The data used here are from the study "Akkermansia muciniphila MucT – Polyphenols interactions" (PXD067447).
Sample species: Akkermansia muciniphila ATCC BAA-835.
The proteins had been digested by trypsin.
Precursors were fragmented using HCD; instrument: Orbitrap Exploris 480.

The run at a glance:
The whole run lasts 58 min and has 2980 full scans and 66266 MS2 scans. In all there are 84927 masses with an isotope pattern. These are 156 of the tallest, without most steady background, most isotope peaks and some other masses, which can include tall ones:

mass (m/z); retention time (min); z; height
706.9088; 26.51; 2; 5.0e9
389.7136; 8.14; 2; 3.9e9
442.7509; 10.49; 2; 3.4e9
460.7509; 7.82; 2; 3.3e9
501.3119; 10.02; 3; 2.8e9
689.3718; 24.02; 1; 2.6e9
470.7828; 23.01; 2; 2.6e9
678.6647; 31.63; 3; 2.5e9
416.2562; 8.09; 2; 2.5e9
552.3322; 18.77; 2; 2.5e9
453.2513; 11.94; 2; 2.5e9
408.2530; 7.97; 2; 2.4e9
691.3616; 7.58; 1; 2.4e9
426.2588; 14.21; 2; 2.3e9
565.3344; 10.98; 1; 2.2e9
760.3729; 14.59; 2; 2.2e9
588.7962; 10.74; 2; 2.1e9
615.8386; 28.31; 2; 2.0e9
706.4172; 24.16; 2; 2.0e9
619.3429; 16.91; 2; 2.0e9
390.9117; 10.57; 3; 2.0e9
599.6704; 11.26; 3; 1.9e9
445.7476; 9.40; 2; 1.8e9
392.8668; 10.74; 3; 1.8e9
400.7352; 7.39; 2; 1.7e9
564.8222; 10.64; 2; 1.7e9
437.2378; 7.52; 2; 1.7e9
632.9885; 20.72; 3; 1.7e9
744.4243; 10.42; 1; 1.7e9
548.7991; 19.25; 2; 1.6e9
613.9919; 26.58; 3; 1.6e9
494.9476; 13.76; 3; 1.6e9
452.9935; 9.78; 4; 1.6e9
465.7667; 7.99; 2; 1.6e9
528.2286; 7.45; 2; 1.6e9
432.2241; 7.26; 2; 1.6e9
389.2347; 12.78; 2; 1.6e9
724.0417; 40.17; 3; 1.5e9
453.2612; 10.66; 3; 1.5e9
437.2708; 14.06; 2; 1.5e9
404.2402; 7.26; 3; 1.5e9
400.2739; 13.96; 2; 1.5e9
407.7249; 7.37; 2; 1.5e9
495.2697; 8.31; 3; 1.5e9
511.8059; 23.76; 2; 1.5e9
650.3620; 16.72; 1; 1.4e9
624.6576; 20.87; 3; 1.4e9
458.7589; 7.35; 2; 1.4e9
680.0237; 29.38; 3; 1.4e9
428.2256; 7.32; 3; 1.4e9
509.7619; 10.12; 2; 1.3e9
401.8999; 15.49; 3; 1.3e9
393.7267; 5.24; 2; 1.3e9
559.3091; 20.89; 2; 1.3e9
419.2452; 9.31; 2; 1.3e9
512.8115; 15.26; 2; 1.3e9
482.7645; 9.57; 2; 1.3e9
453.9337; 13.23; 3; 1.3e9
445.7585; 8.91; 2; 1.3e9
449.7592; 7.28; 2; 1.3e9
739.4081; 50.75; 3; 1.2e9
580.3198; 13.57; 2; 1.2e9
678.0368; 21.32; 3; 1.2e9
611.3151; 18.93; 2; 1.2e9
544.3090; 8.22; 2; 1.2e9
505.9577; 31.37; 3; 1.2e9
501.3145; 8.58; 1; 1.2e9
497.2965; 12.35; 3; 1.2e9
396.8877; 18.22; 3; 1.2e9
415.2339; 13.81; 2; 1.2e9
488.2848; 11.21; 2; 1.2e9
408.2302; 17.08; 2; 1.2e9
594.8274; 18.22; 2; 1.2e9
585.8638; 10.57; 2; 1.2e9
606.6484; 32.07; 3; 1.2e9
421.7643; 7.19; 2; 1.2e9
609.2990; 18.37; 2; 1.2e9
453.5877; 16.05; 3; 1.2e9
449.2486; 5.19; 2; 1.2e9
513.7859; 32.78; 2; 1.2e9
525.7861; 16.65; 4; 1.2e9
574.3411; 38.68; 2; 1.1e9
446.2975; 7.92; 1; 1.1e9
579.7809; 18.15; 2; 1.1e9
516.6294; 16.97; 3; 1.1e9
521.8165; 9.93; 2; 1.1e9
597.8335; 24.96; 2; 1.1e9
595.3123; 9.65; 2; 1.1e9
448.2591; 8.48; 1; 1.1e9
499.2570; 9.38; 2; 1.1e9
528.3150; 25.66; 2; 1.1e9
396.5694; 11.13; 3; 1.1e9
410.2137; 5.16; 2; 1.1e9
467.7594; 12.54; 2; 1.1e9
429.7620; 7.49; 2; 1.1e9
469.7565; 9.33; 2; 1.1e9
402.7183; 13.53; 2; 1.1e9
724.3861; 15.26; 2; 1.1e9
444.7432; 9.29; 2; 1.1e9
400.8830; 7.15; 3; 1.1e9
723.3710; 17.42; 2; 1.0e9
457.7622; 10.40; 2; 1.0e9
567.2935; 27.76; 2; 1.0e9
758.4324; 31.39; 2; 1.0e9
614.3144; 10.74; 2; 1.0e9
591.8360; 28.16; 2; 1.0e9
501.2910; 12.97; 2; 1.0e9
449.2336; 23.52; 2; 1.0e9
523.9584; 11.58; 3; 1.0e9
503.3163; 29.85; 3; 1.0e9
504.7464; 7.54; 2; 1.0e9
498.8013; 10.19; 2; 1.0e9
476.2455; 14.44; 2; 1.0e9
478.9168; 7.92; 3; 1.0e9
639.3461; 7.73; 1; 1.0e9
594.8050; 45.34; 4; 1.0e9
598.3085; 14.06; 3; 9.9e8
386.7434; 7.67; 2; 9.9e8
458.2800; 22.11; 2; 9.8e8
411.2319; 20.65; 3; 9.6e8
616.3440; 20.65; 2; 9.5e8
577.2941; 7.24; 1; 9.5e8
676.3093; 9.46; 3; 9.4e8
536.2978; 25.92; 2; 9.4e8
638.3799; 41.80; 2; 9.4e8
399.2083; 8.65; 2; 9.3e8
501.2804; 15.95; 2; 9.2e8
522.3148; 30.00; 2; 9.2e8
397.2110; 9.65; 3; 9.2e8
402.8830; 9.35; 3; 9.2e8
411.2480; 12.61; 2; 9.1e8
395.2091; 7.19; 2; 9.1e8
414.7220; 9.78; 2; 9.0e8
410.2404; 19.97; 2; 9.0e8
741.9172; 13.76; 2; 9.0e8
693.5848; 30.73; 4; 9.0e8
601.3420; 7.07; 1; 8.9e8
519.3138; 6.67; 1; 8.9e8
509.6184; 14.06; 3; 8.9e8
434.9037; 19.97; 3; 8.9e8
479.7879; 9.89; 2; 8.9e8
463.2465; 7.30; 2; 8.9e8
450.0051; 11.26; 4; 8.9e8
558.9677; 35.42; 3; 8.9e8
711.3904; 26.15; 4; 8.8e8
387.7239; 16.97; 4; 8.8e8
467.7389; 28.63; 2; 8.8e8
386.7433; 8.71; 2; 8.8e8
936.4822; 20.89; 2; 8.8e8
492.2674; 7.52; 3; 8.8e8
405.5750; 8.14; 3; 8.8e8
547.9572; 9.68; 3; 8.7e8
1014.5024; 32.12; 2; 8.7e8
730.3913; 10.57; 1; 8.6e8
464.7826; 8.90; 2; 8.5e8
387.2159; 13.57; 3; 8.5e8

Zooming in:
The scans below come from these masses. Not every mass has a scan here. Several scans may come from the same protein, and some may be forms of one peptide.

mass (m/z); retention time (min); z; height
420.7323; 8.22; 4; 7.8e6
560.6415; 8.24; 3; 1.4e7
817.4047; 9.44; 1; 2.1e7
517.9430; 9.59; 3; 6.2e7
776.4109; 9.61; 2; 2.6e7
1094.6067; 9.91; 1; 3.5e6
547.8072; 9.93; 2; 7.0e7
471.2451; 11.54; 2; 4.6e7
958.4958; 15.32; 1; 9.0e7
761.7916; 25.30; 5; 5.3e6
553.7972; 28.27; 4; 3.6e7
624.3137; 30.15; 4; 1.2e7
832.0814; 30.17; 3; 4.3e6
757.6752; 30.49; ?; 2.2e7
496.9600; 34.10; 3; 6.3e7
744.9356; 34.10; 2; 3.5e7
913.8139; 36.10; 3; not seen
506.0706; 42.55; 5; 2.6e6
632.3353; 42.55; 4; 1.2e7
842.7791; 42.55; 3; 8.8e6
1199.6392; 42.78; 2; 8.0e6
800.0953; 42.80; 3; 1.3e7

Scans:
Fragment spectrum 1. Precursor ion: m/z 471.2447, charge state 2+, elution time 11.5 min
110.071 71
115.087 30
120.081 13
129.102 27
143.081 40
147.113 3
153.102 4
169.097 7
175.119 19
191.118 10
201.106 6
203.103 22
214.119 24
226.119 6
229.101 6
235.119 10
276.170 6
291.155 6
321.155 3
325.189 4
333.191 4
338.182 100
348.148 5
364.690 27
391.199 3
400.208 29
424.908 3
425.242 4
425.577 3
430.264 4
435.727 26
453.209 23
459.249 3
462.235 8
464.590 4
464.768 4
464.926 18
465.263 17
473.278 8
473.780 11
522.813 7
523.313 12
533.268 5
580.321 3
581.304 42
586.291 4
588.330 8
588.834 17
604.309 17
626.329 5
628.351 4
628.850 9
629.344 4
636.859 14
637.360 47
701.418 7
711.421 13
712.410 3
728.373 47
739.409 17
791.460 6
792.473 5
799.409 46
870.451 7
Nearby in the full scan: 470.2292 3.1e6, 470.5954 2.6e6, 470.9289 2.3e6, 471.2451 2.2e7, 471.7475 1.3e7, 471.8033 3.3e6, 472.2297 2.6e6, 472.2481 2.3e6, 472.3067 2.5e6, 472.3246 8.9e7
Peak labels: 115.087 = a2+ | 120.081 = imm F | 143.081 = b2+ | 175.119 = y1+ | 214.119 = b3+ | 276.170 = int(FK) | 291.155 = y4++ | 321.155 = y2-NH3+ | 338.182 = y2+ | 364.690 = y5++ | 391.199 = y6-H2O++ | 400.208 = y6++ | 435.727 = y7++ | 453.209 = y3+ | 462.235 = int(AFKD) | 581.304 = y4+ | 604.309 = b6+ | 728.373 = y5+ | 799.409 = y6+ | 870.451 = y7+
Top hit: AAAFKDYR
Certainty: confident, 99%
Source protein: Thioredoxin domain-containing protein (Amuc_1635, B2UM11)

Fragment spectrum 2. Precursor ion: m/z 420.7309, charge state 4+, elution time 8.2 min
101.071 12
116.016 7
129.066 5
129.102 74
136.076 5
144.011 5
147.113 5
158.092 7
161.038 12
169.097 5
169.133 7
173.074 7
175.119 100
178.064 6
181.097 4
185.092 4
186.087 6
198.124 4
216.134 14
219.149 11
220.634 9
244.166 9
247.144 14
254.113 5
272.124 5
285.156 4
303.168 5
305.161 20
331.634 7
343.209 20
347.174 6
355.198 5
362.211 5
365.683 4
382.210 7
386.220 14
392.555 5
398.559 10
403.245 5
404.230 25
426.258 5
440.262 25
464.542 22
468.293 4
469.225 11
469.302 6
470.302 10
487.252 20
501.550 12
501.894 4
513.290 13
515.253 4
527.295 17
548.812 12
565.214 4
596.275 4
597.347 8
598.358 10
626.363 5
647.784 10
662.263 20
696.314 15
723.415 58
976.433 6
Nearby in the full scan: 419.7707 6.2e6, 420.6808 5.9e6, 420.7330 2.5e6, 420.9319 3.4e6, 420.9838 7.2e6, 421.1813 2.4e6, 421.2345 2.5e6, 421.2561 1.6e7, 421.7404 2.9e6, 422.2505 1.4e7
Peak labels: 158.092 = y1-NH3+ | 169.097 = int(PA) | 175.119 = y1+ | 185.092 = int(SP) | 198.124 = b2-H2O+ | 216.134 = b2+ | 220.634 = y4++ | 254.113 = int(SPS-H2O) | 272.124 = int(SPS) | 285.156 = int(SSK-H2O) | 303.168 = int(SSK) | 343.209 = y3+ | 362.211 = y7++ | 382.210 = b4-H2O+ | 398.559 = y12+++ | 426.258 = y8++ | 440.262 = y4+ | 487.252 = b5+ | 513.290 = y10++ | 527.295 = y5+ | 548.812 = y11++ | 626.363 = y6+ | 723.415 = y7+
Top hit: KSPSSPASSKPVSPPAR
Certainty: probable, 90%
Source protein: Thioredoxin domain-containing protein (Amuc_1635, B2UM11)

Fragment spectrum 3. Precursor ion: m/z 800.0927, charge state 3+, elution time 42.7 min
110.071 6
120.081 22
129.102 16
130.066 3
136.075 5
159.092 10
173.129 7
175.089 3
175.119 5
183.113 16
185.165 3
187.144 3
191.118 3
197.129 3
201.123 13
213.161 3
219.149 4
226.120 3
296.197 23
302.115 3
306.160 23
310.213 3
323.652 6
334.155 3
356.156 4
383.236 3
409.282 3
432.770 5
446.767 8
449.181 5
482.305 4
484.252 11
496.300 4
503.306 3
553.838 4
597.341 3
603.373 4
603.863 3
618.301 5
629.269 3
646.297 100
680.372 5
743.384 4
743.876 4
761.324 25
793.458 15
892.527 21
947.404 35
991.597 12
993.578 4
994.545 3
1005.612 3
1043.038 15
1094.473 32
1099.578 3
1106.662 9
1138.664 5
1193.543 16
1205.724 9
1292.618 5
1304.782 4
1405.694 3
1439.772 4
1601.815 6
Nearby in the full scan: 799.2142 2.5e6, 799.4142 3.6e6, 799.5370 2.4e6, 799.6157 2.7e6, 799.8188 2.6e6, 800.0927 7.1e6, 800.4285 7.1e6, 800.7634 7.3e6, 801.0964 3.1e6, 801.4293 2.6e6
Peak labels: 120.081 = imm F | 159.092 = imm W | 173.129 = a2+ | 175.119 = y1+ | 183.113 = b2-H2O+ | 185.165 = int(VL-CO) | 197.129 = int(PV) | 201.123 = b2+ | 213.161 = int(VL) | 226.120 = int(PQ) | 296.197 = b3-H2O+ | 302.115 = int(WD) | 306.160 = y2+ | 310.213 = int(PVL) | 323.652 = y5++ | 334.155 = int(FW) | 356.156 = int(PSGN) | 409.282 = int(PVLV) | 449.181 = int(FWD) | 484.252 = int(PSGNK) | 553.838 = b11++ | 603.373 = b12++ | 629.269 = y5-NH3+ | 646.297 = y5+ | 743.876 = y12-H2O++ | 761.324 = y6+ | 947.404 = y7+ | 993.578 = b10+ | 1043.038 = y18++ | 1094.473 = y8+ | 1099.578 = y19++ | 1106.662 = b11+ | 1193.543 = y9+ | 1205.724 = b12+ | 1292.618 = y10+ | 1405.694 = y11+ | 1601.815 = y13+
Top hit: VTLPSGNKPVLVVFWDPQDMR
Certainty: confident, 99%
Source protein: Thioredoxin domain-containing protein (Amuc_1635, B2UM11)

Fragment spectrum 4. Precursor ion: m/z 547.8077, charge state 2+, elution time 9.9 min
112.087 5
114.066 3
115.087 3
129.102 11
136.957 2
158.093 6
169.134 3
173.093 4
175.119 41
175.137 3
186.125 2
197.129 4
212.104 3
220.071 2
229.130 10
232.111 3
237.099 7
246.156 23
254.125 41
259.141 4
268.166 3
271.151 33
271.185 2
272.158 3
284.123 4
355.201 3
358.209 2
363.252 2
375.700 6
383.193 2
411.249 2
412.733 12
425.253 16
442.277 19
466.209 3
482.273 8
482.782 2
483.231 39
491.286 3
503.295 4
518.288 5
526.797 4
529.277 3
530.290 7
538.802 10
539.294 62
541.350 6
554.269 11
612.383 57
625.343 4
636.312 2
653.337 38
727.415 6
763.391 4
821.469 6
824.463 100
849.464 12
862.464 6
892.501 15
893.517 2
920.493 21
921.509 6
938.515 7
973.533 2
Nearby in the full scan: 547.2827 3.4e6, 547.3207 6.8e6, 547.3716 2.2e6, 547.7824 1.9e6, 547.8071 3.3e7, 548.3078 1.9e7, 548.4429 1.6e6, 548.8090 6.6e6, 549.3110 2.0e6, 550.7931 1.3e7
Peak labels: 112.087 = imm R-NH3 | 158.093 = y1-NH3+ | 169.134 = int(VP-CO) | 175.119 = y1+ | 197.129 = int(VP) | 229.130 = y2-NH3+ | 246.156 = y2+ | 254.125 = b2-NH3+ | 268.166 = int(AVP) | 271.151 = b2+ | 284.123 = int(PDA) | 355.201 = y7-H2O++ | 375.700 = b7++ | 383.193 = int(PDAV) | 412.733 = y8++ | 425.253 = y4-NH3+ | 442.277 = y4+ | 466.209 = b4-NH3+ | 482.273 = y9-NH3++ | 483.231 = b4+ | 538.802 = precursor-H2O++ | 539.294 = precursor-NH3++ | 541.350 = y5+ | 554.269 = b5+ | 612.383 = y6+ | 625.343 = a6+ | 636.312 = b6-NH3+ | 653.337 = b6+ | 727.415 = y7+ | 821.469 = a8+ | 824.463 = y8+ | 849.464 = b8+ | 892.501 = a9+ | 920.493 = b9+
Top hit: NRPDAVPVAR
Certainty: confident, 99%
Source protein: Thioredoxin domain-containing protein (Amuc_1635, B2UM11)

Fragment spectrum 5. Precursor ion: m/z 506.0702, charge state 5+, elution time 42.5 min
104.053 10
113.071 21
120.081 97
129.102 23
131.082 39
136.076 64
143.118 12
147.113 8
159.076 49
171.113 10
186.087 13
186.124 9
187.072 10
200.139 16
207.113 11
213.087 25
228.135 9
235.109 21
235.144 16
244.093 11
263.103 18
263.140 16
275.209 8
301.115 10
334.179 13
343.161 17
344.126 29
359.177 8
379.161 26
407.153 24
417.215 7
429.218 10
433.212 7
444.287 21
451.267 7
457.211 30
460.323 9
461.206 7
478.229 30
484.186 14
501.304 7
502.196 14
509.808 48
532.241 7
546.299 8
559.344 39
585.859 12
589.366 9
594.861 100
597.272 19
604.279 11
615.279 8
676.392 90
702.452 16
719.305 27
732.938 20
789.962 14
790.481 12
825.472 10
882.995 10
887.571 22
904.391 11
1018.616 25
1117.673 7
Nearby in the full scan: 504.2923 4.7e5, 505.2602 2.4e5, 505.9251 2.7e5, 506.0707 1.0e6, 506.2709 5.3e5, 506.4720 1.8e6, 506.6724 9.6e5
Peak labels: 104.053 = imm M | 120.081 = imm F | 129.102 = y1-H2O+ | 131.082 = a2+ | 136.076 = imm Y | 143.118 = int(AV-CO) | 147.113 = y1+ | 159.076 = b2+ | 171.113 = int(AV) | 186.087 = int(AN) | 186.124 = int(GK) | 187.072 = int(DA) | 207.113 = int(YA-CO) | 213.087 = int(PD) | 228.135 = a3+ | 235.109 = int(YA) | 263.103 = int(FD) | 275.209 = y2+ | 301.115 = int(DAN) | 334.179 = int(YAV) | 344.126 = int(PDM) | 359.177 = int(AVMG) | 444.287 = y8++ | 451.267 = y12+++ | 457.211 = int(PDML) | 460.323 = y4+ | 484.186 = b5-H2O+ | 502.196 = b5+ | 509.808 = y9++ | 559.344 = y10++ | 585.859 = y11-H2O++ | 589.366 = y5+ | 594.861 = y11++ | 597.272 = b6-H2O+ | 604.279 = int(PDMLF) | 615.279 = b6+ | 676.392 = y12++ | 702.452 = y6+ | 719.305 = int(PDMLFD) | 732.938 = y13++ | 789.962 = y14++ | 825.472 = y15++ | 882.995 = y16++ | 887.571 = y8+ | 1018.616 = y9+ | 1117.673 = y10+
Top hit: GTPDMLFDANLYAVMGKLEGKKK
Certainty: confident, 99%
Source protein: Thioredoxin domain-containing protein (Amuc_1635, B2UM11)

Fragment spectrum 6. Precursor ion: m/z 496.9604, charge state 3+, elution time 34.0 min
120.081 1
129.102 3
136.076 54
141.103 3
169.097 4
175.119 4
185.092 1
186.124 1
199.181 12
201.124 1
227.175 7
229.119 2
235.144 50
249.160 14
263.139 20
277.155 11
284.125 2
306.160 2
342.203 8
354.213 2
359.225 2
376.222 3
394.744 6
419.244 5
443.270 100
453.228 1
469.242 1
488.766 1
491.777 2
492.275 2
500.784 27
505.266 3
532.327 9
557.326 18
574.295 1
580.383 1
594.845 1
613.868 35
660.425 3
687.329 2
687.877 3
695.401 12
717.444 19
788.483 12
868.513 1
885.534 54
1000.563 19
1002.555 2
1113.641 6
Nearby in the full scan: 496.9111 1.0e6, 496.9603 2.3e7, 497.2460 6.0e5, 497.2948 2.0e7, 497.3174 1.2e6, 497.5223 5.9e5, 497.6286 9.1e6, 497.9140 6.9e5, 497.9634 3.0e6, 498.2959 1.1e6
Peak labels: 136.076 = imm Y | 141.103 = int(PA-CO) | 169.097 = int(PA) | 175.119 = y1+ | 186.124 = int(GK) | 199.181 = int(LL-CO) | 201.124 = int(LD-CO) | 227.175 = int(LL) | 229.119 = int(LD) | 235.144 = a2+ | 249.160 = int(YL-CO) | 263.139 = b2+ | 277.155 = int(YL) | 284.125 = int(DPA) | 306.160 = y2+ | 342.203 = int(LLD) | 354.213 = int(PAGK) | 359.225 = y6++ | 376.222 = b3+ | 394.744 = y7++ | 419.244 = y3+ | 443.270 = y8++ | 491.777 = y9-H2O++ | 492.275 = y9-NH3++ | 500.784 = y9++ | 505.266 = int(YLLD) | 532.327 = y4+ | 557.326 = y10++ | 580.383 = int(PAGKIL) | 613.868 = y11++ | 660.425 = y5+ | 695.401 = y12++ | 717.444 = y6+ | 788.483 = y7+ | 868.513 = y8-NH3+ | 885.534 = y8+ | 1000.563 = y9+ | 1113.641 = y10+
Top hit: VYLLDPAGKILMR
Certainty: confident, 99%
Source protein: Thioredoxin domain-containing protein (Amuc_1635, B2UM11)

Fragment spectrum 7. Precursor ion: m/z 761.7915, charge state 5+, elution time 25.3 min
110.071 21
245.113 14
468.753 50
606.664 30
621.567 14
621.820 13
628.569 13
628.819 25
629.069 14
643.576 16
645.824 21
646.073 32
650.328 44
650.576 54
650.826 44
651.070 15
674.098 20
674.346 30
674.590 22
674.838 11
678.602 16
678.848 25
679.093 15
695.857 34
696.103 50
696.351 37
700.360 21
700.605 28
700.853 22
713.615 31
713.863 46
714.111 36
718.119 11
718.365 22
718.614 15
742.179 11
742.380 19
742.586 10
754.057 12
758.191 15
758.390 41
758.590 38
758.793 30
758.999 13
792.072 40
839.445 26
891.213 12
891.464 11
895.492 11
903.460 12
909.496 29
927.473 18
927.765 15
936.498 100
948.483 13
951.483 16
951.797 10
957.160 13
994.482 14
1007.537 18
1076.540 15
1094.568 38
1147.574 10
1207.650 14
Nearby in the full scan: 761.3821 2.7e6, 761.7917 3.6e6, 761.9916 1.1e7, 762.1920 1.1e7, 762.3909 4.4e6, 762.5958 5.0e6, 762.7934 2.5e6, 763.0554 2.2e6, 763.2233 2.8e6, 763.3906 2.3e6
Peak labels: 110.071 = imm H | 245.113 = y2+ | 468.753 = y8++ | 606.664 = b17+++ | 758.191 = precursor-H2O^5 | 758.390 = precursor-NH3^5 | 758.590 = precursor-NH3^5 M+1 | 758.793 = precursor-NH3^5 M+2 | 758.999 = precursor-NH3^5 M+3 | 792.072 = b23+++ | 839.445 = y7+ | 909.496 = b17++ | 936.498 = y8+ | 994.482 = y19++ | 1007.537 = y9+ | 1094.568 = y10+ | 1207.650 = y11+
Top hit: VPSVSRPDRPRPAFPSAPSGAEDHSLSAPPLRPMPE
Certainty: probable, 90%
Source protein: Thioredoxin domain-containing protein (Amuc_1635, B2UM11)

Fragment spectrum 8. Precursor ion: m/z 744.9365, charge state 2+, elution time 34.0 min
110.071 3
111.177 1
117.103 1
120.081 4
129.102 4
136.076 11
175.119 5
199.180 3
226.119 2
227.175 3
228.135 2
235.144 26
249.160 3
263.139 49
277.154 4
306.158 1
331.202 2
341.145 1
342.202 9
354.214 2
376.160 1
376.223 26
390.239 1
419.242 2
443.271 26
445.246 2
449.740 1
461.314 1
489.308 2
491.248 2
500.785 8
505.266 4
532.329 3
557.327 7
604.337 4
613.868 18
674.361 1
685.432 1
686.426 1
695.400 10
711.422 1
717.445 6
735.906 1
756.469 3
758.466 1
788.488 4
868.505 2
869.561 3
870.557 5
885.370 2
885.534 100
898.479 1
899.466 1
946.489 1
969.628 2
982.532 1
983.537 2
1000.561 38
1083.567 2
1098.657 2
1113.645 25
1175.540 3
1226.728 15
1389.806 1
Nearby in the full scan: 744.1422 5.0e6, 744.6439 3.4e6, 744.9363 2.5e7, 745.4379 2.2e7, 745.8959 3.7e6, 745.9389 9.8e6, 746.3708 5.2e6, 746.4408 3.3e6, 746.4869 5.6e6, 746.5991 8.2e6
The same neutral mass as scan 6, at another charge and at about the same time. Shared peaks include scan 6's y8+, y8++, y9+, y9++, y10+, y10++, y11++ and y12++.
Peak labels: 136.076 = imm Y | 175.119 = y1+ | 199.180 = int(LL-CO) | 226.119 = int(PAG) | 227.175 = int(LL) | 235.144 = a2+ | 249.160 = int(YL-CO) | 263.139 = b2+ | 277.154 = int(YL) | 306.158 = y2+ | 341.145 = int(DPAG) | 342.202 = int(LLD) | 354.214 = int(PAGK) | 376.223 = b3+ | 390.239 = int(YLL) | 419.242 = y3+ | 443.271 = y8++ | 461.314 = a4+ | 489.308 = b4+ | 500.785 = y9++ | 505.266 = int(YLLD) | 532.329 = y4+ | 557.327 = y10++ | 604.337 = b5+ | 613.868 = y11++ | 695.400 = y12++ | 717.445 = y6+ | 788.488 = y7+ | 868.505 = y8-NH3+ | 885.534 = y8+ | 983.537 = y9-NH3+ | 1000.561 = y9+ | 1113.645 = y10+ | 1226.728 = y11+
Top hit: VYLLDPAGKILMR
Certainty: confident, 99%
Source protein: Thioredoxin domain-containing protein (Amuc_1635, B2UM11)

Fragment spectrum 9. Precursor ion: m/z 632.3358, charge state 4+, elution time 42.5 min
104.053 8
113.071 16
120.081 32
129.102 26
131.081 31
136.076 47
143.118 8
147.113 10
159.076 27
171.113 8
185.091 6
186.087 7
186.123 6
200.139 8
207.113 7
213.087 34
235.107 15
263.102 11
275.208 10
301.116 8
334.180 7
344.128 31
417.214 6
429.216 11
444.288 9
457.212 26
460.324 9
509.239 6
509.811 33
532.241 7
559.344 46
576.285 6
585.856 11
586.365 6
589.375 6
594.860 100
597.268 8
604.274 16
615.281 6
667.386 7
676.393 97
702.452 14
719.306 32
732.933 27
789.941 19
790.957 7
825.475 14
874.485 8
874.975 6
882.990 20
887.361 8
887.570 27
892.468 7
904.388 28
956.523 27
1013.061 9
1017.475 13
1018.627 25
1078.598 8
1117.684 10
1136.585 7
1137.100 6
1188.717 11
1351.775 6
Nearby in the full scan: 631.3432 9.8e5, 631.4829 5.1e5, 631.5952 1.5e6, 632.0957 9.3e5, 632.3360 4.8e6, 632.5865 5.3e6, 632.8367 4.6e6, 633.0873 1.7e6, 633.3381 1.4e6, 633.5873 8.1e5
The same neutral mass as scan 5, in a different charge state and at about the same time. Shared peaks include scan 5's y9++, y10+, y10++, y11++, y12++, y13++, y15++ and y16++.
Peak labels: 104.053 = imm M | 120.081 = imm F | 129.102 = y1-H2O+ | 131.081 = a2+ | 136.076 = imm Y | 143.118 = int(AV-CO) | 147.113 = y1+ | 159.076 = b2+ | 171.113 = int(AV) | 185.091 = int(PD-CO) | 186.087 = int(AN) | 186.123 = int(GK) | 207.113 = int(YA-CO) | 213.087 = int(PD) | 235.107 = int(YA) | 263.102 = int(FD) | 275.208 = y2+ | 301.116 = int(DAN) | 344.128 = int(PDM) | 444.288 = y8++ | 457.212 = int(PDML) | 460.324 = y4+ | 509.811 = y9++ | 559.344 = y10++ | 585.856 = y11-H2O++ | 589.375 = y5+ | 594.860 = y11++ | 597.268 = b6-H2O+ | 615.281 = b6+ | 667.386 = y12-H2O++ | 676.393 = y12++ | 702.452 = y6+ | 719.306 = int(PDMLFD) | 732.933 = y13++ | 825.475 = y15++ | 874.485 = y16-NH3++ | 882.990 = y16++ | 887.570 = y8+ | 956.523 = y17++ | 1013.061 = y18++ | 1078.598 = y19++ | 1117.684 = y10+ | 1188.717 = y11+ | 1351.775 = y12+
Top hit: GTPDMLFDANLYAVMGKLEGKKK
Certainty: confident, 99%
Source protein: Thioredoxin domain-containing protein (Amuc_1635, B2UM11)

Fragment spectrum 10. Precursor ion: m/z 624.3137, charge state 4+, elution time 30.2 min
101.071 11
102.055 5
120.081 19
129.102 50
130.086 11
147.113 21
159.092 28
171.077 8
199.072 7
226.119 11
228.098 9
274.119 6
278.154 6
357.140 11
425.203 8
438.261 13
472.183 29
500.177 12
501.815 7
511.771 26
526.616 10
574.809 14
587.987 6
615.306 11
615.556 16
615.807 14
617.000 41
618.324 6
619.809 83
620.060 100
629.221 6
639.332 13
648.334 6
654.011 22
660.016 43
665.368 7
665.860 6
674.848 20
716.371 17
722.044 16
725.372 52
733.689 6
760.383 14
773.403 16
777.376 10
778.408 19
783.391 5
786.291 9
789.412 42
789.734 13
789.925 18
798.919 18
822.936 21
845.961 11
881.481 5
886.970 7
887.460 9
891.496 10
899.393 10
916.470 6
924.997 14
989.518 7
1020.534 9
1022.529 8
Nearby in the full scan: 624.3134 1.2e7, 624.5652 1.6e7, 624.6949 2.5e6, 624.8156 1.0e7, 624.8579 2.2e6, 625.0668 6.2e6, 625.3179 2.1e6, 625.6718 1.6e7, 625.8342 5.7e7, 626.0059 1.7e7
Peak labels: 101.071 = a1+ | 102.055 = imm E | 129.102 = y1-H2O+ | 130.086 = y1-NH3+ | 147.113 = y1+ | 159.092 = imm W | 199.072 = b2-NH3+ | 278.154 = y2+ | 438.261 = y7++ | 500.177 = b4-NH3+ | 526.616 = y14+++ | 574.809 = y10++ | 587.987 = y16+++ | 617.000 = y17+++ | 619.809 = precursor-H2O++++ | 620.060 = precursor-NH3++++ | 629.221 = b5-NH3+ | 639.332 = y11++ | 660.016 = y18+++ | 674.848 = y12++ | 716.371 = y13-H2O++ | 722.044 = y19+++ | 725.372 = y13++ | 760.383 = y20+++ | 789.412 = y14++ | 845.961 = y15++ | 881.481 = y16++ | 899.393 = b8-H2O+ | 924.997 = y17++ | 989.518 = y18++
Top hit: QSDWESALKTAESGEKRAELMK
Certainty: confident, 99%
Source protein: Thioredoxin domain-containing protein (Amuc_1635, B2UM11)

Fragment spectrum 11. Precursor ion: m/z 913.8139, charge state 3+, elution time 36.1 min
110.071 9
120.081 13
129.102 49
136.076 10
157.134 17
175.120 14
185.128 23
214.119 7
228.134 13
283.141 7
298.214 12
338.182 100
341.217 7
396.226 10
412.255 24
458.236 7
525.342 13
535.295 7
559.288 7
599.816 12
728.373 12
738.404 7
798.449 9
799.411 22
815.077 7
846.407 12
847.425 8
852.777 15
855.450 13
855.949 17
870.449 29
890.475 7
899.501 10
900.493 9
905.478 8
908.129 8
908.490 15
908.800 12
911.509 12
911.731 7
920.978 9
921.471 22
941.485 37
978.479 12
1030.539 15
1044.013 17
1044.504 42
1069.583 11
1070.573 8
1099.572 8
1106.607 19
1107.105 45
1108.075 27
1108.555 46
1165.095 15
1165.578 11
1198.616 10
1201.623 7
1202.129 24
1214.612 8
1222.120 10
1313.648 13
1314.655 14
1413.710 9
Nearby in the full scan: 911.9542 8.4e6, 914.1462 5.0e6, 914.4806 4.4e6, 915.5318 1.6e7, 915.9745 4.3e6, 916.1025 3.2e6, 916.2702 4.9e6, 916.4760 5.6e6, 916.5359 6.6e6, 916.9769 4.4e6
Compared with scan 1, this peptide measures about 1797.95 Da heavier. Recurring here: that scan's y1+, y2+, y5+, y6+ and y7+.
Peak labels: 120.081 = imm F | 136.076 = imm Y | 157.134 = a2+ | 175.120 = y1+ | 185.128 = b2+ | 214.119 = int(AAA) | 228.134 = int(LN) | 298.214 = b3+ | 338.182 = y2+ | 341.217 = int(LLN) | 412.255 = b4+ | 525.342 = b5+ | 535.295 = y9++ | 599.816 = y10++ | 728.373 = y5+ | 799.411 = y6+ | 855.450 = y15++ | 855.949 = y15++ M+1 | 870.449 = y7+ | 899.501 = b8+ | 908.129 = precursor-NH3+++ | 920.978 = y16++ | 941.485 = y8+ | 978.479 = y17++ | 1030.539 = b9+ | 1044.013 = y18++ | 1069.583 = y9+ | 1198.616 = y10+ | 1201.623 = b22++ | 1214.612 = b11+ | 1313.648 = y11+ | 1314.655 = y11+ M+1
Top hit: ALLNLKMDMPSLVDEKAAAFKDYR
Certainty: confident, 99%
Source protein: Thioredoxin domain-containing protein (Amuc_1635, B2UM11)

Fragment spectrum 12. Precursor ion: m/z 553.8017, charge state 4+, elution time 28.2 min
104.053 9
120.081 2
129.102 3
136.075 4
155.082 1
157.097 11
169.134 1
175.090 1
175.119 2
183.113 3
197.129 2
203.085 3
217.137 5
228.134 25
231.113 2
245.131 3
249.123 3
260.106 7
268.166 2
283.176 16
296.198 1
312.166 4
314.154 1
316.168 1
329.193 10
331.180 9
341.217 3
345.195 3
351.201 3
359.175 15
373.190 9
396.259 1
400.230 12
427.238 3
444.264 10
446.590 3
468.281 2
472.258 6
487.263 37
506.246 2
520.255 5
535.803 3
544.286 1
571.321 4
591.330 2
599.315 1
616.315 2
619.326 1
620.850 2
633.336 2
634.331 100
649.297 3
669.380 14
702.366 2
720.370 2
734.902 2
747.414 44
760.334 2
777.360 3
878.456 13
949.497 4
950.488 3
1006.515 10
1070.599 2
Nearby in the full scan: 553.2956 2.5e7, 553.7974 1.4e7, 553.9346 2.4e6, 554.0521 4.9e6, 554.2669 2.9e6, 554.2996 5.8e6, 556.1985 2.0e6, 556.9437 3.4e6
Peak labels: 104.053 = imm M | 120.081 = imm F | 129.102 = y1-H2O+ | 249.123 = a2+ | 446.590 = y12+++ | 535.803 = y9++ | 571.321 = y10++ | 620.850 = y11++ | 669.380 = y12++ | 734.902 = y13++ | 1070.599 = y9+
Top hit: EFPGLTVMPVAPGKRENIEK
Certainty: probable, 90%
Source protein: Thioredoxin domain-containing protein (Amuc_1635, B2UM11)
Apparently also in the isolation window: VGAMIFSAPGR, 2+, precursor 553.30. Ions: 157.097 = b2+ | 175.119 = y1+ | 228.134 = b3+ | 329.193 = y3+ | 359.175 = b4+ | 400.230 = y4+ | 472.258 = b5+ | 487.263 = y5+ | 619.326 = b6+ | 634.331 = y6+ | 747.414 = y7+ | 878.456 = y8+ | 949.497 = y9+ | 1006.515 = y10+

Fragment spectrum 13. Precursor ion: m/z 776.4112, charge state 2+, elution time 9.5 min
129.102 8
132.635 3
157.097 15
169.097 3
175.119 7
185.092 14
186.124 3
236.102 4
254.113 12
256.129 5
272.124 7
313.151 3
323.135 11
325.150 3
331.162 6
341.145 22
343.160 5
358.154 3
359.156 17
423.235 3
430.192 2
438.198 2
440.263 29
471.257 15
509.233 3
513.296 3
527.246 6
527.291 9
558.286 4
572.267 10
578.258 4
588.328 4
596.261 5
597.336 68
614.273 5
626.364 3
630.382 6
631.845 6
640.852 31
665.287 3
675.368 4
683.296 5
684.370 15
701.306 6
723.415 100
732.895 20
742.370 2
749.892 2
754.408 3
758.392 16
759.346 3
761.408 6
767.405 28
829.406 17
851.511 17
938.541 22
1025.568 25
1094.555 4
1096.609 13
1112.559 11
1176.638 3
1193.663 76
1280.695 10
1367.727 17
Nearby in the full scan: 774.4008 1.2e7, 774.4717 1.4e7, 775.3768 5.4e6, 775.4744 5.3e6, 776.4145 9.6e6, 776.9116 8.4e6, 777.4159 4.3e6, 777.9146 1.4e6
Against scan 2, this peptide measures about 128.09 Da lighter. The peaks in common include that scan's y1+, y4+, y5+, y6+, y7+ and y10++. Shifted by that mass: that scan's b5+ to 359.156 (b4+ here).
Peak labels: 157.097 = a2+ | 169.097 = int(PA) | 175.119 = y1+ | 185.092 = b2+ | 254.113 = b3-H2O+ | 256.129 = int(SPA) | 272.124 = b3+ | 331.162 = a4+ | 341.145 = b4-H2O+ | 343.160 = int(SSPA) | 359.156 = b4+ | 423.235 = y4-NH3+ | 438.198 = b5-H2O+ | 440.263 = y4+ | 471.257 = int(PASSK) | 509.233 = b6-H2O+ | 513.296 = y10++ | 527.246 = b6+ | 527.291 = y5+ | 588.328 = y12-H2O++ | 597.336 = y12++ | 614.273 = b7+ | 626.364 = y6+ | 631.845 = y13-H2O++ | 640.852 = y13++ | 675.368 = y14-H2O++ | 683.296 = b8-H2O+ | 684.370 = y14++ | 701.306 = b8+ | 723.415 = y7+ | 732.895 = y15++ | 767.405 = precursor-H2O++ | 829.406 = b9+ | 851.511 = y8+ | 938.541 = y9+ | 1025.568 = y10+ | 1094.555 = b12-H2O+ | 1096.609 = y11+ | 1112.559 = b12+ | 1176.638 = y12-NH3+ | 1193.663 = y12+ | 1280.695 = y13+ | 1367.727 = y14+
Top hit: SPSSPASSKPVSPPAR
Certainty: confident, 99%
Source protein: Thioredoxin domain-containing protein (Amuc_1635, B2UM11)

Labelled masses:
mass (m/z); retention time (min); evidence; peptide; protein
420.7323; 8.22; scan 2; KSPSSPASSKPVSPPAR; Thioredoxin domain-containing protein (B2UM11)
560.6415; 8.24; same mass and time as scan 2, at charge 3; KSPSSPASSKPVSPPAR; Thioredoxin domain-containing protein (B2UM11)
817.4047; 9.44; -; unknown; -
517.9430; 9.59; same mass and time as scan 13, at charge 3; SPSSPASSKPVSPPAR; Thioredoxin domain-containing protein (B2UM11)
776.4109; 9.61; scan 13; SPSSPASSKPVSPPAR; Thioredoxin domain-containing protein (B2UM11)
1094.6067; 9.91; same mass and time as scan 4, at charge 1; NRPDAVPVAR; Thioredoxin domain-containing protein (B2UM11)
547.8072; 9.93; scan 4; NRPDAVPVAR; Thioredoxin domain-containing protein (B2UM11)
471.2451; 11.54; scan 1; AAAFKDYR; Thioredoxin domain-containing protein (B2UM11)
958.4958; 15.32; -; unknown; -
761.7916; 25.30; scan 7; VPSVSRPDRPRPAFPSAPSGAEDHSLSAPPLRPMPE; Thioredoxin domain-containing protein (B2UM11)
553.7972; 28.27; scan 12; EFPGLTVMPVAPGKRENIEK; Thioredoxin domain-containing protein (B2UM11)
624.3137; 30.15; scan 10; QSDWESALKTAESGEKRAELMK; Thioredoxin domain-containing protein (B2UM11)
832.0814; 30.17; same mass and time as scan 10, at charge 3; QSDWESALKTAESGEKRAELMK; Thioredoxin domain-containing protein (B2UM11)
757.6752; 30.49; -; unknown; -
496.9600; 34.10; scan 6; VYLLDPAGKILMR; Thioredoxin domain-containing protein (B2UM11)
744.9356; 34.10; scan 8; VYLLDPAGKILMR; Thioredoxin domain-containing protein (B2UM11)
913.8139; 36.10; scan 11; ALLNLKMDMPSLVDEKAAAFKDYR; Thioredoxin domain-containing protein (B2UM11)
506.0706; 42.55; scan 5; GTPDMLFDANLYAVMGKLEGKKK; Thioredoxin domain-containing protein (B2UM11)
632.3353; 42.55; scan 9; GTPDMLFDANLYAVMGKLEGKKK; Thioredoxin domain-containing protein (B2UM11)
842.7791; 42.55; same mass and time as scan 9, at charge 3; GTPDMLFDANLYAVMGKLEGKKK; Thioredoxin domain-containing protein (B2UM11)
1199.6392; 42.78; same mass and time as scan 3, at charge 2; VTLPSGNKPVLVVFWDPQDMR; Thioredoxin domain-containing protein (B2UM11)
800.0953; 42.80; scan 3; VTLPSGNKPVLVVFWDPQDMR; Thioredoxin domain-containing protein (B2UM11)

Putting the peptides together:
- Scans 1, 2, 3, 4, 5, 6, 7, 8, 9, 10, 11, 12 and 13: 11 peptides of Thioredoxin domain-containing protein (Amuc_1635, B2UM11). These scans cover residues 36-67, 247-267, 281-324, 331-366, 373-389 and 397-432 of its 432 residues.